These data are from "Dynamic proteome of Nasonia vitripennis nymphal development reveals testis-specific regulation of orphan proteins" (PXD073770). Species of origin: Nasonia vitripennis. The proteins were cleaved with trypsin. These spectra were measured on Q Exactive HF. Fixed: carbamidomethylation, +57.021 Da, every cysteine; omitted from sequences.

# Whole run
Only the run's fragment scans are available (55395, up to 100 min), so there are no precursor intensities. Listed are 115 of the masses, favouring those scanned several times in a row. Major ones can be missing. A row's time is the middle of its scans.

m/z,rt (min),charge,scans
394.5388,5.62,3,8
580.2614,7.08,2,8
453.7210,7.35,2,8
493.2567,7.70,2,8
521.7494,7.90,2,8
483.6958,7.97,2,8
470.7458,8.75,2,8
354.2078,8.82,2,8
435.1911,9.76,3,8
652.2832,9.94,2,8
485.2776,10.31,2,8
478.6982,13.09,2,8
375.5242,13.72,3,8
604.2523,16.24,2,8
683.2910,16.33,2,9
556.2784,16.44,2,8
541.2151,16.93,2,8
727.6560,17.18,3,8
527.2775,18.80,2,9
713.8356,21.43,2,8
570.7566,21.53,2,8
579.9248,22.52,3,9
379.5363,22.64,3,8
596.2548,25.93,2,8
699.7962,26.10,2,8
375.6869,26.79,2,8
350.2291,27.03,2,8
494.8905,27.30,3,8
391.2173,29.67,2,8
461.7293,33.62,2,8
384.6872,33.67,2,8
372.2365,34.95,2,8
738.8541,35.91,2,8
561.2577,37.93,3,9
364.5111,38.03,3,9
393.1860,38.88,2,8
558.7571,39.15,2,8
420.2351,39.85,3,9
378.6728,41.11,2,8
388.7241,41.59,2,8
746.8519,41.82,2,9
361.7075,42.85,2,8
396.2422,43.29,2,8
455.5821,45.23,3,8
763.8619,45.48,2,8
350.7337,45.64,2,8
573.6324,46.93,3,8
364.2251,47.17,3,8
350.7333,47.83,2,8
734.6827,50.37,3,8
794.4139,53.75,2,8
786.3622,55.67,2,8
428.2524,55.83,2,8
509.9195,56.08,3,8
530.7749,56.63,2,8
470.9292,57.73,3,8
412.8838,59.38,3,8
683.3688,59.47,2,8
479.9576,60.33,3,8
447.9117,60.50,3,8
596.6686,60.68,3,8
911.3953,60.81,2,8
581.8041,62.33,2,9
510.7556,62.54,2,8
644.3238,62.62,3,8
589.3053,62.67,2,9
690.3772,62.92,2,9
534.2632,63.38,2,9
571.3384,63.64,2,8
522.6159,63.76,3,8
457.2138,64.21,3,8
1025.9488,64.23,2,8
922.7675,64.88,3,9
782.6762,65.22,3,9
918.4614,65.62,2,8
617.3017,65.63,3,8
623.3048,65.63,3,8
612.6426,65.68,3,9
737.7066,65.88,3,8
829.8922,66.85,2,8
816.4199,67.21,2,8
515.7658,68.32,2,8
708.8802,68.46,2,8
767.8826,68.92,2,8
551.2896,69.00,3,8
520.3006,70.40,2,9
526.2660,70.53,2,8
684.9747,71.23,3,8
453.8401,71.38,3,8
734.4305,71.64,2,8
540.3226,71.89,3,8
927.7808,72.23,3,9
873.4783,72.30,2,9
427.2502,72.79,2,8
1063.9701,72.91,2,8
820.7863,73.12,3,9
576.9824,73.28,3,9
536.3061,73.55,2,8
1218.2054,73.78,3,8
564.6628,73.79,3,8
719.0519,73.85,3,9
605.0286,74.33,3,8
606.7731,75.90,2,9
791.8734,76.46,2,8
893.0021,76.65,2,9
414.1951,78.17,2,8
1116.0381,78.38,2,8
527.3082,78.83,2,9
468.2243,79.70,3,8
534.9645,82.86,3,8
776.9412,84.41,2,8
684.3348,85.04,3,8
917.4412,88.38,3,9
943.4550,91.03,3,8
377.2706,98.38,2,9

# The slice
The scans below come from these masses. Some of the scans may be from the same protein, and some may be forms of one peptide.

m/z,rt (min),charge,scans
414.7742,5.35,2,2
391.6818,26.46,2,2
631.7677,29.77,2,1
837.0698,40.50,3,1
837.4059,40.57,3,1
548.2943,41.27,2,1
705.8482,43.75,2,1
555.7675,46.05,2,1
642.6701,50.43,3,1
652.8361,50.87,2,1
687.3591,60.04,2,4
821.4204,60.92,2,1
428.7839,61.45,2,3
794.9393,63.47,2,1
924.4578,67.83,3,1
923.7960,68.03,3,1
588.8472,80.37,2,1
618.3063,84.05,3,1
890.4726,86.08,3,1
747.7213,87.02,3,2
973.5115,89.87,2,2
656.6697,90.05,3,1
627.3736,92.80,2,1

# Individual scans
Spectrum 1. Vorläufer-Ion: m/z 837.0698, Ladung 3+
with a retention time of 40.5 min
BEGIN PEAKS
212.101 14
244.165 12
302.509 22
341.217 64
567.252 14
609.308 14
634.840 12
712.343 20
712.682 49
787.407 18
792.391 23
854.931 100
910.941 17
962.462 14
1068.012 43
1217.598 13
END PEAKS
Possible identities: {"EPFPNSQPIDDNRPTQTETPPK isolated at M+1": "high"}
Protein: Uncharacterized protein (100678319, A0A7M7GG05)
Annotated peaks: int PN at 212.10 | y(2) at 244.17 | y(3) at 341.22 | b(5)-H2O at 567.25 | y(11)++ at 634.84 | y(19)+++ at 712.34 | y(19)+++ M+1 at 712.68 | y(15)++ at 854.93 | y(17)++ at 962.46 | y(19)++ at 1068.01

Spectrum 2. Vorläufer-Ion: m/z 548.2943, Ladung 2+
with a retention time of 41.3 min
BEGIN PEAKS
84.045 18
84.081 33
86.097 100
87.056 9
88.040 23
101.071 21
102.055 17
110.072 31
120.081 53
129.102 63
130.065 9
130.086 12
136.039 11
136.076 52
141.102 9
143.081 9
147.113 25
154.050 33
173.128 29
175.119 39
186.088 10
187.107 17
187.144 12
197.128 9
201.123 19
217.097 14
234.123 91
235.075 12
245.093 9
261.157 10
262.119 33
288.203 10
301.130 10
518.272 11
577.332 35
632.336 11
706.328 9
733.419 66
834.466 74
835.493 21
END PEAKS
Possible identities: {"NFTGVTSTIR": "very high"}
Protein: Uncharacterized protein (100678319, A0A7M7GG05)
Annotated peaks: Imm-L/I at 86.10 | a(1) at 87.06 | Imm-F at 120.08 | int VT-CO at 173.13 | y(1) at 175.12 | int VT at 201.12 | a(2) at 234.12 | b(2)-NH3 at 245.09 | b(2) at 262.12 | y(2) at 288.20 | y(5) at 577.33 | y(7) at 733.42 | y(8) at 834.47

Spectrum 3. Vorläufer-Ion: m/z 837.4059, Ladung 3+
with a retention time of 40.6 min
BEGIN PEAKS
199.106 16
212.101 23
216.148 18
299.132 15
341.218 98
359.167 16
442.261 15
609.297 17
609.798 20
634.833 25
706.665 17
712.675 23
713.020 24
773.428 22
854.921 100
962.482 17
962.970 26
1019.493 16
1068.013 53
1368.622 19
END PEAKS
Possible identities: {"EPFPNSQPIDDNRPTQTETPPK isolated at M+2": "high"}
Protein: Uncharacterized protein (100678319, A0A7M7GG05)
Annotated peaks: a(2) at 199.11 | int PN at 212.10 | int PNS at 299.13 | y(3) at 341.22 | y(4) at 442.26 | y(11)++ at 634.83 | y(15)++ at 854.92 | y(17)++ at 962.48 | y(18)++ at 1019.49 | y(19)++ at 1068.01

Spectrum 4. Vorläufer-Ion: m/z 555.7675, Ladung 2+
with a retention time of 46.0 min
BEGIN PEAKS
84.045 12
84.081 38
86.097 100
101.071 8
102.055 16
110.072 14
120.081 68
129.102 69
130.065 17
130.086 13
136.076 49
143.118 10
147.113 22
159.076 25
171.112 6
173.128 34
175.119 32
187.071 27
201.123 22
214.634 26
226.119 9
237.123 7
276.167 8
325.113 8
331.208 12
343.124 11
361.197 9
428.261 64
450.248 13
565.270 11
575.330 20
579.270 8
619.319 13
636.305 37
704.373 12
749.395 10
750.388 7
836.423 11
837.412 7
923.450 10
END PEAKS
Possible identities: {"DASSIADFQR isolated at M+1": "very high"}
Protein: Uncharacterized protein (100678319, A0A7M7GG05)
Annotated peaks: Imm-Q-NH3 at 84.05 | Imm-L/I at 86.10 | Imm-Q at 101.07 | Imm-F at 120.08 | a(2) at 159.08 | y(1) at 175.12 | b(2) at 187.07 | b(4)-H2O at 343.12 | y(3) at 450.25 | y(4) at 565.27 | y(5) at 636.31 | y(6) at 749.40 | y(7) at 836.42 | y(8) at 923.45

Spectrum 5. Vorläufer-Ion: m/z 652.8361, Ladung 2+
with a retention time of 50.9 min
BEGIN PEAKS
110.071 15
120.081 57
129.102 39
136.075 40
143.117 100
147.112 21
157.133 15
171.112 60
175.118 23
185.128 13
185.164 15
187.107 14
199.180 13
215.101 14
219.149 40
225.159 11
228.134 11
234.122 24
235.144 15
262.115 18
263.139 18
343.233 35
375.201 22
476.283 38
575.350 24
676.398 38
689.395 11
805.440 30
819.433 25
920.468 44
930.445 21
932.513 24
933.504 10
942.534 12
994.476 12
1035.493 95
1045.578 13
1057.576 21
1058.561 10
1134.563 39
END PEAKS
Possible identities: {"GIVDDETVSTLR": "very high"}
Protein: Uncharacterized protein (100678319, A0A7M7GG05)
Annotated peaks: a(2) at 143.12 | b(2) at 171.11 | y(1) at 175.12 | int VS at 187.11 | int VD at 215.10 | y(4) at 476.28 | y(5) at 575.35 | y(6) at 676.40 | y(7) at 805.44 | y(8) at 920.47 | y(9) at 1035.49 | y(10) at 1134.56

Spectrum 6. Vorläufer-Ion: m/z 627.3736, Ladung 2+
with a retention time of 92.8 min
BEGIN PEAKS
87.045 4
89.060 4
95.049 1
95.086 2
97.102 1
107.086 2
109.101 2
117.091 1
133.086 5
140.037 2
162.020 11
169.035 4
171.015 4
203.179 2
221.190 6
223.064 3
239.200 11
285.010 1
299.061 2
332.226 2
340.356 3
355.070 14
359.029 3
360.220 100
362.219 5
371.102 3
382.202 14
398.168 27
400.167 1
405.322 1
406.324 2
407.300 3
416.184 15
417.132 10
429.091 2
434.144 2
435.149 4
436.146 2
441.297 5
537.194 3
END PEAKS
Possible identities: no peptide assigned

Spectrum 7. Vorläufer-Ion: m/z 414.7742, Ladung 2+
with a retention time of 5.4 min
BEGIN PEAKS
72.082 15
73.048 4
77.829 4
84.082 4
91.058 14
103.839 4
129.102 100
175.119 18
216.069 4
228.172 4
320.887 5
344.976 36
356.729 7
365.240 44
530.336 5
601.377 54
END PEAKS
Possible identities: {"VKANLKR": "high"}
Annotated peaks: Imm-V at 72.08 | Imm-K-NH3 at 84.08 | y(1) at 175.12 | b(2) at 228.17 | y(6)-NH3++ at 356.73 | y(6)++ at 365.24 | y(4) at 530.34 | y(5) at 601.38

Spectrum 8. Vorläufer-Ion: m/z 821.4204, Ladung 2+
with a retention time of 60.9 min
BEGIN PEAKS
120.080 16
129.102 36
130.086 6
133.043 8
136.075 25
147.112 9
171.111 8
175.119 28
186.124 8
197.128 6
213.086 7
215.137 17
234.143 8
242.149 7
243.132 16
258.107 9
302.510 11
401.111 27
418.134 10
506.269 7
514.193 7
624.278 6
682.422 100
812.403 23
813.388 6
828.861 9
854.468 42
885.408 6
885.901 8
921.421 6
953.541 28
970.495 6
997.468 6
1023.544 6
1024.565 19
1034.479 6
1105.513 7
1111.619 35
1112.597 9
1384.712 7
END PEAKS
Possible identities: {"QECLSAVGDPSPLIR": "very high"}
Protein: Importin N-terminal domain-containing protein (A0A7M7GBH0)
Annotated peaks: Imm-C(cam) at 133.04 | int AV at 171.11 | y(1) at 175.12 | int DP at 213.09 | b(2) at 258.11 | b(3)-NH3 at 401.11 | b(3) at 418.13 | b(4)-NH3 at 514.19 | y(6) at 682.42 | parent-H2O++ at 812.40 | y(8) at 854.47 | y(9) at 953.54 | y(10) at 1024.57 | y(11) at 1111.62 | y(13) at 1384.71

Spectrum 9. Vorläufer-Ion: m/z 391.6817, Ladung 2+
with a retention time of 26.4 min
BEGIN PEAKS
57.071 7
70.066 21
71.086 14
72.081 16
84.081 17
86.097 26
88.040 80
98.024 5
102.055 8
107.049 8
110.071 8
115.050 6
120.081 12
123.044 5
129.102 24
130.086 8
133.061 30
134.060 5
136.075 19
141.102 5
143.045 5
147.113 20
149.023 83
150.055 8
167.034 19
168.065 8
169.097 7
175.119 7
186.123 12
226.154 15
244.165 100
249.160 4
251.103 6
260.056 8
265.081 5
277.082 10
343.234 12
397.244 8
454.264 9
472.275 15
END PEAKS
Possible identities: no confident match

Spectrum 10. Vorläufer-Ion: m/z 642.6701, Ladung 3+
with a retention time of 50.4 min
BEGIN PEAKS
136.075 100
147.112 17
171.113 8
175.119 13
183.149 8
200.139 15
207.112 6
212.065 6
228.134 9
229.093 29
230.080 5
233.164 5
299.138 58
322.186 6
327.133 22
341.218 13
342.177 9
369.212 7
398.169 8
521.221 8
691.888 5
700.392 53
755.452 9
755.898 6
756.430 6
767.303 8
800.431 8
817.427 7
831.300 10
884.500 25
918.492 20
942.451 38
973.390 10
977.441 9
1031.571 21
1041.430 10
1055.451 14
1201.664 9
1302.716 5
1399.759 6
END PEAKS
Possible identities: {"YYAEPTGIITNDKELAK": "very high"}
Protein: Uncharacterized protein (100678319, A0A7M7GG05)
Annotated peaks: Imm-Y at 136.08 | y(1) at 147.11 | int GI at 171.11 | y(2)-H2O at 200.14 | a(2) at 299.14 | b(2) at 327.13 | int PTGI at 369.21 | b(3) at 398.17 | y(13)++ at 700.39 | y(14)-H2O++ at 755.90 | y(15)++ at 800.43 | y(8) at 918.49 | y(9) at 1031.57 | y(11) at 1201.66 | y(12) at 1302.72 | y(13) at 1399.76

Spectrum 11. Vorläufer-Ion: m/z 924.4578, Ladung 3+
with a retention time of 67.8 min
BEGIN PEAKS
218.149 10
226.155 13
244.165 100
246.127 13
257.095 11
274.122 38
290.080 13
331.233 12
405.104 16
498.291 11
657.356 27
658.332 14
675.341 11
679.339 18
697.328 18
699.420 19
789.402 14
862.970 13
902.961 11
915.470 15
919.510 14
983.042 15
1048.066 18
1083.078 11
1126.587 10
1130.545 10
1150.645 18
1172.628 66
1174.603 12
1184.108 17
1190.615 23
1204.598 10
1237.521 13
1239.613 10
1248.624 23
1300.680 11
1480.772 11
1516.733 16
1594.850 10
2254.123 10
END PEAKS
Possible identities: {"ICEDSAEQLETDNTNRPLNVLIPK isolated at M+2": "high"}
Protein: Importin N-terminal domain-containing protein (A0A7M7GBH0)
Annotated peaks: y(2)-H2O at 226.16 | y(2) at 244.17 | a(2) at 246.13 | b(2) at 274.12 | int CED at 405.10 | y(17)++ at 983.04 | y(19)++ at 1083.08 | y(20)++ at 1126.59 | y(21)++ at 1184.11 | y(22)-H2O++ at 1239.61 | y(22)++ at 1248.62

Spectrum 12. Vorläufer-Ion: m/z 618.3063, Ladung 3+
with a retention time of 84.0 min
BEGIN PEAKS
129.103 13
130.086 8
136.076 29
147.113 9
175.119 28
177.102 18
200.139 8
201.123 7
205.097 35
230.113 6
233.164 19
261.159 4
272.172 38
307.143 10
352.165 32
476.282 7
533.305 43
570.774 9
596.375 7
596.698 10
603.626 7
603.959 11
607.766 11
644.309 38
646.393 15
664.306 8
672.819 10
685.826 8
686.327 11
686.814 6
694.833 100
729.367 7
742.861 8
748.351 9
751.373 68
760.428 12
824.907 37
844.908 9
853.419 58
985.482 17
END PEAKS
Possible identities: no peptide assigned

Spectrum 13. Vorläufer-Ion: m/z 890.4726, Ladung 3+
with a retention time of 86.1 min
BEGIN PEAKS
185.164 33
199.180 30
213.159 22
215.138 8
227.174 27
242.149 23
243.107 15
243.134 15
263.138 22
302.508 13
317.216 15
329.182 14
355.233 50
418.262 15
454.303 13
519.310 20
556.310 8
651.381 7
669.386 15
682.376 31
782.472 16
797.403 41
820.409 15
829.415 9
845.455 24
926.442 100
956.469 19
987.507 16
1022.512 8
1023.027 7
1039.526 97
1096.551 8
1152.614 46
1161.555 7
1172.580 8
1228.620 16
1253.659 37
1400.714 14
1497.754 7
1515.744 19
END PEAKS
Possible identities: not identified

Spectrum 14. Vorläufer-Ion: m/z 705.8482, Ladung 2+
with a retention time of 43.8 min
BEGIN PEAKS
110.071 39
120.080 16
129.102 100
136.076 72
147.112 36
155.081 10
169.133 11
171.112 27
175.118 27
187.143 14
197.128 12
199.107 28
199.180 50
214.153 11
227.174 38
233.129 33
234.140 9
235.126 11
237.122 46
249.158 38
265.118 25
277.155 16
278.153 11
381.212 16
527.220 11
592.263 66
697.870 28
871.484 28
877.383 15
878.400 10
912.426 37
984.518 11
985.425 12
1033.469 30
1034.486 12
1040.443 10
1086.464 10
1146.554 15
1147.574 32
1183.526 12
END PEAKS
Possible identities: unidentified

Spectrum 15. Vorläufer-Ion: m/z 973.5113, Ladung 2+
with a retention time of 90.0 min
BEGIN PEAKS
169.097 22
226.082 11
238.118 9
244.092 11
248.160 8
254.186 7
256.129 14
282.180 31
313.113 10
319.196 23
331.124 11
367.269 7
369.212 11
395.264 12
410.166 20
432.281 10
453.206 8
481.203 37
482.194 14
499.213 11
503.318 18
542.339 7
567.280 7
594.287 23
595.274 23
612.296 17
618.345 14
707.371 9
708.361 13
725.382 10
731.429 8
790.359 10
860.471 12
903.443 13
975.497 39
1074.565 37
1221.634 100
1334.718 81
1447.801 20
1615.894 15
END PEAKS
Possible identities: {"ENSPAIIFVDEIDAIATK": "very high"}
Protein: 26S proteasome regulatory subunit 6B (100115297, A0A7M7G292)
Annotated peaks: int PA at 169.10 | b(2)-H2O at 226.08 | int SPA-H2O at 238.12 | b(2) at 244.09 | y(2) at 248.16 | int SPA at 256.13 | int PAI at 282.18 | b(3)-H2O at 313.11 | y(3) at 319.20 | b(3) at 331.12 | int SPAI at 369.21 | int PAII at 395.26 | b(4)-H2O at 410.17 | y(4) at 432.28 | b(5)-H2O at 481.20 | b(5) at 499.21 | y(5) at 503.32 | b(6)-H2O at 594.29 | b(6)-NH3 at 595.27 | b(6) at 612.30 | y(6) at 618.35 | b(7)-H2O at 707.37 | b(7)-NH3 at 708.36 | b(7) at 725.38 | y(7) at 731.43 | y(8) at 860.47 | y(9) at 975.50 | y(10) at 1074.57 | y(11) at 1221.63 | y(12) at 1334.72 | y(13) at 1447.80 | y(15) at 1615.89

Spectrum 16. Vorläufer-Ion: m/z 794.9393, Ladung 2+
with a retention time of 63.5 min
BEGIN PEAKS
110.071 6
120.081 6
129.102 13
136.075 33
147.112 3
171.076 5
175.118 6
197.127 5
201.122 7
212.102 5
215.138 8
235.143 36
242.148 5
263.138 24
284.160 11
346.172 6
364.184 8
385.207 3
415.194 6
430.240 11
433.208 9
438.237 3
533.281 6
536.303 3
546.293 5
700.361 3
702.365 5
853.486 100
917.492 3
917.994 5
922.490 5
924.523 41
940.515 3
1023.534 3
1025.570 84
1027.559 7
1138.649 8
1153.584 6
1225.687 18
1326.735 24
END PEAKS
Possible identities: {"YVTSLTAPINVGPTR": "very high"}
Protein: N-acetylneuraminate lyase (100124084, A0A7M7QZU3)
Annotated peaks: Imm-Y at 136.08 | y(1) at 175.12 | int LT-H2O at 197.13 | int VT at 201.12 | int LT at 215.14 | a(2) at 235.14 | b(2) at 263.14 | b(3)-H2O at 346.17 | b(3) at 364.18 | y(4) at 430.24 | b(4)-H2O at 433.21 | b(5)-H2O at 546.29 | y(8) at 853.49 | y(9) at 924.52 | y(10) at 1025.57 | y(11) at 1138.65 | y(12) at 1225.69 | y(13) at 1326.74

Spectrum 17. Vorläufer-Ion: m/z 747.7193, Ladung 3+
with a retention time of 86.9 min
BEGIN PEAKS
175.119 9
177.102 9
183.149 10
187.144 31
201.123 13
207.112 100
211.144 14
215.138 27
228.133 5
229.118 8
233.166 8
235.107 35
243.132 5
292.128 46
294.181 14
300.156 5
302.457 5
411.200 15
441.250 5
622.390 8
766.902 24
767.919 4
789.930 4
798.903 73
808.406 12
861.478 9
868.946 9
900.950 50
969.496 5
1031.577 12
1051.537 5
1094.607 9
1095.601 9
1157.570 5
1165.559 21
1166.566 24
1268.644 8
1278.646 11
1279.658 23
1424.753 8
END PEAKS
Possible identities: not identified

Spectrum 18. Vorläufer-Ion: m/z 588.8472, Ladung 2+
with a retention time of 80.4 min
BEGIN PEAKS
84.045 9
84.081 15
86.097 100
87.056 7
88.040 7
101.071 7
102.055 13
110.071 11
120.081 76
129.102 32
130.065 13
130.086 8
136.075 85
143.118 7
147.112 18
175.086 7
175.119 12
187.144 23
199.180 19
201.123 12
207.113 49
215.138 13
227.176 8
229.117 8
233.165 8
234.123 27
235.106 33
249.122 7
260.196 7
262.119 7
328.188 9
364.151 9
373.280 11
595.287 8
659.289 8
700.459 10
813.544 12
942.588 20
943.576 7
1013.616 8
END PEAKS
Possible identities: {"YAELDVILLK": "very high"}
Protein: Importin N-terminal domain-containing protein (A0A7M7GBH0)
Annotated peaks: Imm-E-H2O at 84.05 | Imm-K-NH3 at 84.08 | Imm-L/I at 86.10 | Imm-D at 88.04 | Imm-E at 102.06 | y(1)-H2O at 129.10 | y(1)-NH3 at 130.09 | Imm-Y at 136.08 | y(1) at 147.11 | int IL-CO at 199.18 | int LD-CO at 201.12 | a(2) at 207.11 | int IL at 227.18 | int LD at 229.12 | b(2) at 235.11 | y(2) at 260.20 | int LDV at 328.19 | b(3) at 364.15 | y(3) at 373.28 | y(6) at 700.46 | y(7) at 813.54 | y(8) at 942.59 | y(9) at 1013.62

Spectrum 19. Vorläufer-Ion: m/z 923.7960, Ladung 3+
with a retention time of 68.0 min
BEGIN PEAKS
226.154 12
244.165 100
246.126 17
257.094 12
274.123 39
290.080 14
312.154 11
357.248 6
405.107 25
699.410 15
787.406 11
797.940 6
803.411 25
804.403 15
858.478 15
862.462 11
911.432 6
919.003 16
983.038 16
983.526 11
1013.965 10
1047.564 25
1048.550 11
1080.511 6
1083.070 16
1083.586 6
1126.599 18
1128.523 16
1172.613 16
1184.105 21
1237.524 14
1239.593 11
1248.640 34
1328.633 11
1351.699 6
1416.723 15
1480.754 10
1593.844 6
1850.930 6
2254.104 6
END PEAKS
Possible identities: {"ICEDSAEQLETDNTNRPLNVLIPK": "very high"}
Protein: Importin N-terminal domain-containing protein (A0A7M7GBH0)
Annotated peaks: y(2)-H2O at 226.15 | y(2) at 244.17 | a(2) at 246.13 | b(2) at 274.12 | int CE at 290.08 | y(3) at 357.25 | int CED at 405.11 | y(14)++ at 797.94 | y(15)++ at 862.46 | y(16)++ at 919.00 | y(17)++ at 983.04 | y(18)++ at 1047.56 | y(19)++ at 1083.07 | y(20)++ at 1126.60 | y(21)++ at 1184.11 | y(22)++ at 1248.64 | y(23)++ at 1328.63

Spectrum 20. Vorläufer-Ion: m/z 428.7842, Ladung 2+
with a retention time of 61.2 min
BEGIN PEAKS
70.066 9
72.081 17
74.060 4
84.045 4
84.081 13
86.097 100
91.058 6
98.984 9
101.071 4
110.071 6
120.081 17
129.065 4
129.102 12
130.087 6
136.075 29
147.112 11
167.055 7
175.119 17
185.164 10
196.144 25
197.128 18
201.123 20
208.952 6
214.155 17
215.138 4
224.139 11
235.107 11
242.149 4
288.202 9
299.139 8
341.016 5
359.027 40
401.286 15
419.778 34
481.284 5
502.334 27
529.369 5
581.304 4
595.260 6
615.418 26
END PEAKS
Possible identities: {"QILTLLR": "very high"}
Protein: Importin N-terminal domain-containing protein (A0A7M7GBH0)
Annotated peaks: Imm-T at 74.06 | Imm-Q-NH3 at 84.05 | Imm-L/I at 86.10 | a(1) at 101.07 | y(1) at 175.12 | int LT-H2O at 197.13 | a(2) at 214.16 | int LT at 215.14 | b(2)-H2O at 224.14 | b(2) at 242.15 | y(2) at 288.20 | y(3) at 401.29 | parent-H2O++ at 419.78 | y(4) at 502.33 | y(5) at 615.42

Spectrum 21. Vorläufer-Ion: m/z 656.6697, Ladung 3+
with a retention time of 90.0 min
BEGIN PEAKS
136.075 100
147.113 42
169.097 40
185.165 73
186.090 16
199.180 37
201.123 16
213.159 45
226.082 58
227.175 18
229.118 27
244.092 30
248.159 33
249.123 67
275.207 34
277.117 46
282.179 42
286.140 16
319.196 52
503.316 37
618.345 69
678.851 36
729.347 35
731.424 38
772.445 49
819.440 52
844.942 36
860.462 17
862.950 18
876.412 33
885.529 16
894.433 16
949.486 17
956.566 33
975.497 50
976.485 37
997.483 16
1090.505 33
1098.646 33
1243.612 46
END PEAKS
Compared with scan 15, the neutral mass is about 21.98 Da heavier. The peaks in common include scan 15's b(2), y(2), y(3), y(5), y(6), y(7) and y(8). Shifted by that mass: that scan's y(9) to 997.48, y(11) to 1243.61.
Possible identities: {"ENSPAIIFVDEIDAIATK plus a sodium ion in place of a proton (+21.982 Da), site not determined": "high"}
Protein: 26S proteasome regulatory subunit 6B (100115297, A0A7M7G292)
Annotated peaks: y(1) at 147.11 | b(2)-H2O at 226.08 | b(2) at 244.09 | y(2) at 248.16 | int PAI at 282.18 | y(3) at 319.20 | y(5) at 503.32 | y(6) at 618.35 | y(12)++ at 678.85 | y(7) at 731.42 | y(15)++ at 819.44 | y(8) at 860.46 | y(16)++ at 862.95 | y(9) at 997.48 | b(10)-H2O at 1090.51 | y(11) at 1243.61

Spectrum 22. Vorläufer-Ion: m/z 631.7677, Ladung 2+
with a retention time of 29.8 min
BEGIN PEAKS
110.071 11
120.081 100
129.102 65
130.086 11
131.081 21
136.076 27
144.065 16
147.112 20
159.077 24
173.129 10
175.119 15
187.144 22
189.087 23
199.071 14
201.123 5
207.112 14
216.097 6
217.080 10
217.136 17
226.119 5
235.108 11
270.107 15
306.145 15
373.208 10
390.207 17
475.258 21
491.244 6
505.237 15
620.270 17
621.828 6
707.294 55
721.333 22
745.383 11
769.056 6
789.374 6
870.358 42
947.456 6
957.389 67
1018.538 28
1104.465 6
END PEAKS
Possible identities: {"SAFSYSDDSQR": "very high"}
Protein: Uncharacterized protein (100678319, A0A7M7GG05)
Annotated peaks: Imm-F at 120.08 | a(2) at 131.08 | Imm-Y at 136.08 | b(2) at 159.08 | y(1) at 175.12 | int FS-CO at 207.11 | int SQ at 216.10 | int FS at 235.11 | b(3) at 306.15 | y(3) at 390.21 | y(4) at 505.24 | y(5) at 620.27 | y(6) at 707.29 | y(7) at 870.36 | y(8) at 957.39 | y(9) at 1104.47

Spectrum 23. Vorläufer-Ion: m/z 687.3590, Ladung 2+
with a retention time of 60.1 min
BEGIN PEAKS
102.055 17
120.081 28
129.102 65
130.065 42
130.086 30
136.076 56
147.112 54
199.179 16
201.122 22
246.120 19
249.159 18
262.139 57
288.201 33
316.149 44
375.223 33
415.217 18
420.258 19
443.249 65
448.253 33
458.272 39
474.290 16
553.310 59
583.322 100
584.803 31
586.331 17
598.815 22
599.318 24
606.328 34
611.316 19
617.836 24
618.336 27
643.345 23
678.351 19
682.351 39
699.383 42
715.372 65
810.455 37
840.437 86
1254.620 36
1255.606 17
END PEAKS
Possible identities: {"KEYLHAQEEVK": "low", "GNLRSAVADDVEK": "very low"}
Different peptides fit this precursor.
Protein: 26S proteasome regulatory subunit 6B (100115297, A0A7M7G292), if the peptide is right
Annotated peaks, taking the likeliest candidate: Imm-E at 102.06 | y(1)-H2O at 129.10 | y(1)-NH3 at 130.09 | Imm-Y at 136.08 | y(1) at 147.11 | y(3) at 375.22 | parent-H2O++ at 678.35 | y(7) at 840.44

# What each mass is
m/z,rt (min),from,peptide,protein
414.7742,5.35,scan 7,VKANLKR,-
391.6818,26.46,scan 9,unknown,-
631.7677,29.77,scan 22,SAFSYSDDSQR,Uncharacterized protein (A0A7M7GG05)
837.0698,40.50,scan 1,EPFPNSQPIDDNRPTQTETPPK isolated at M+1,Uncharacterized protein (A0A7M7GG05)
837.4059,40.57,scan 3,EPFPNSQPIDDNRPTQTETPPK isolated at M+2,Uncharacterized protein (A0A7M7GG05)
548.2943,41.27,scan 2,NFTGVTSTIR,Uncharacterized protein (A0A7M7GG05)
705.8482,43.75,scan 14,unknown,-
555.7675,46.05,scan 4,DASSIADFQR isolated at M+1,Uncharacterized protein (A0A7M7GG05)
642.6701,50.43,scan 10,YYAEPTGIITNDKELAK,Uncharacterized protein (A0A7M7GG05)
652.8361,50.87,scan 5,GIVDDETVSTLR,Uncharacterized protein (A0A7M7GG05)
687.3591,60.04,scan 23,KEYLHAQEEVK (uncertain),"26S proteasome regulatory subunit 6B (A0A7M7G292), if the peptide is right"
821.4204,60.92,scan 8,QECLSAVGDPSPLIR,Importin N-terminal domain-containing protein (A0A7M7GBH0)
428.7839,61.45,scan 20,QILTLLR,Importin N-terminal domain-containing protein (A0A7M7GBH0)
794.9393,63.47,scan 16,YVTSLTAPINVGPTR,N-acetylneuraminate lyase (A0A7M7QZU3)
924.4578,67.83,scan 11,ICEDSAEQLETDNTNRPLNVLIPK isolated at M+2,Importin N-terminal domain-containing protein (A0A7M7GBH0)
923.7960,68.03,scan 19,ICEDSAEQLETDNTNRPLNVLIPK,Importin N-terminal domain-containing protein (A0A7M7GBH0)
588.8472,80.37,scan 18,YAELDVILLK,Importin N-terminal domain-containing protein (A0A7M7GBH0)
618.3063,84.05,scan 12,unknown,-
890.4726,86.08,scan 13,unknown,-
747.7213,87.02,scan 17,unknown,-
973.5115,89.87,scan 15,ENSPAIIFVDEIDAIATK,26S proteasome regulatory subunit 6B (A0A7M7G292)
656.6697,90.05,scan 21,ENSPAIIFVDEIDAIATK with a sodium ion in place of a proton (+21.982 Da) (unlocalised),26S proteasome regulatory subunit 6B (A0A7M7G292)
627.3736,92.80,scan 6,unknown,-

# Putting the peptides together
- Scans 1, 2, 3, 4, 5, 10 and 22: 6 peptides of Uncharacterized protein (100678319, A0A7M7GG05). These scans cover residues 433-454, 496-512, 684-706, 739-748 and 875-884 of its 923 residues.
- Scans 8, 11, 18, 19 and 20: 4 peptides of Importin N-terminal domain-containing protein (A0A7M7GBH0). These scans cover residues 14-20, 93-107, 155-178 and 310-319 of its 897 residues.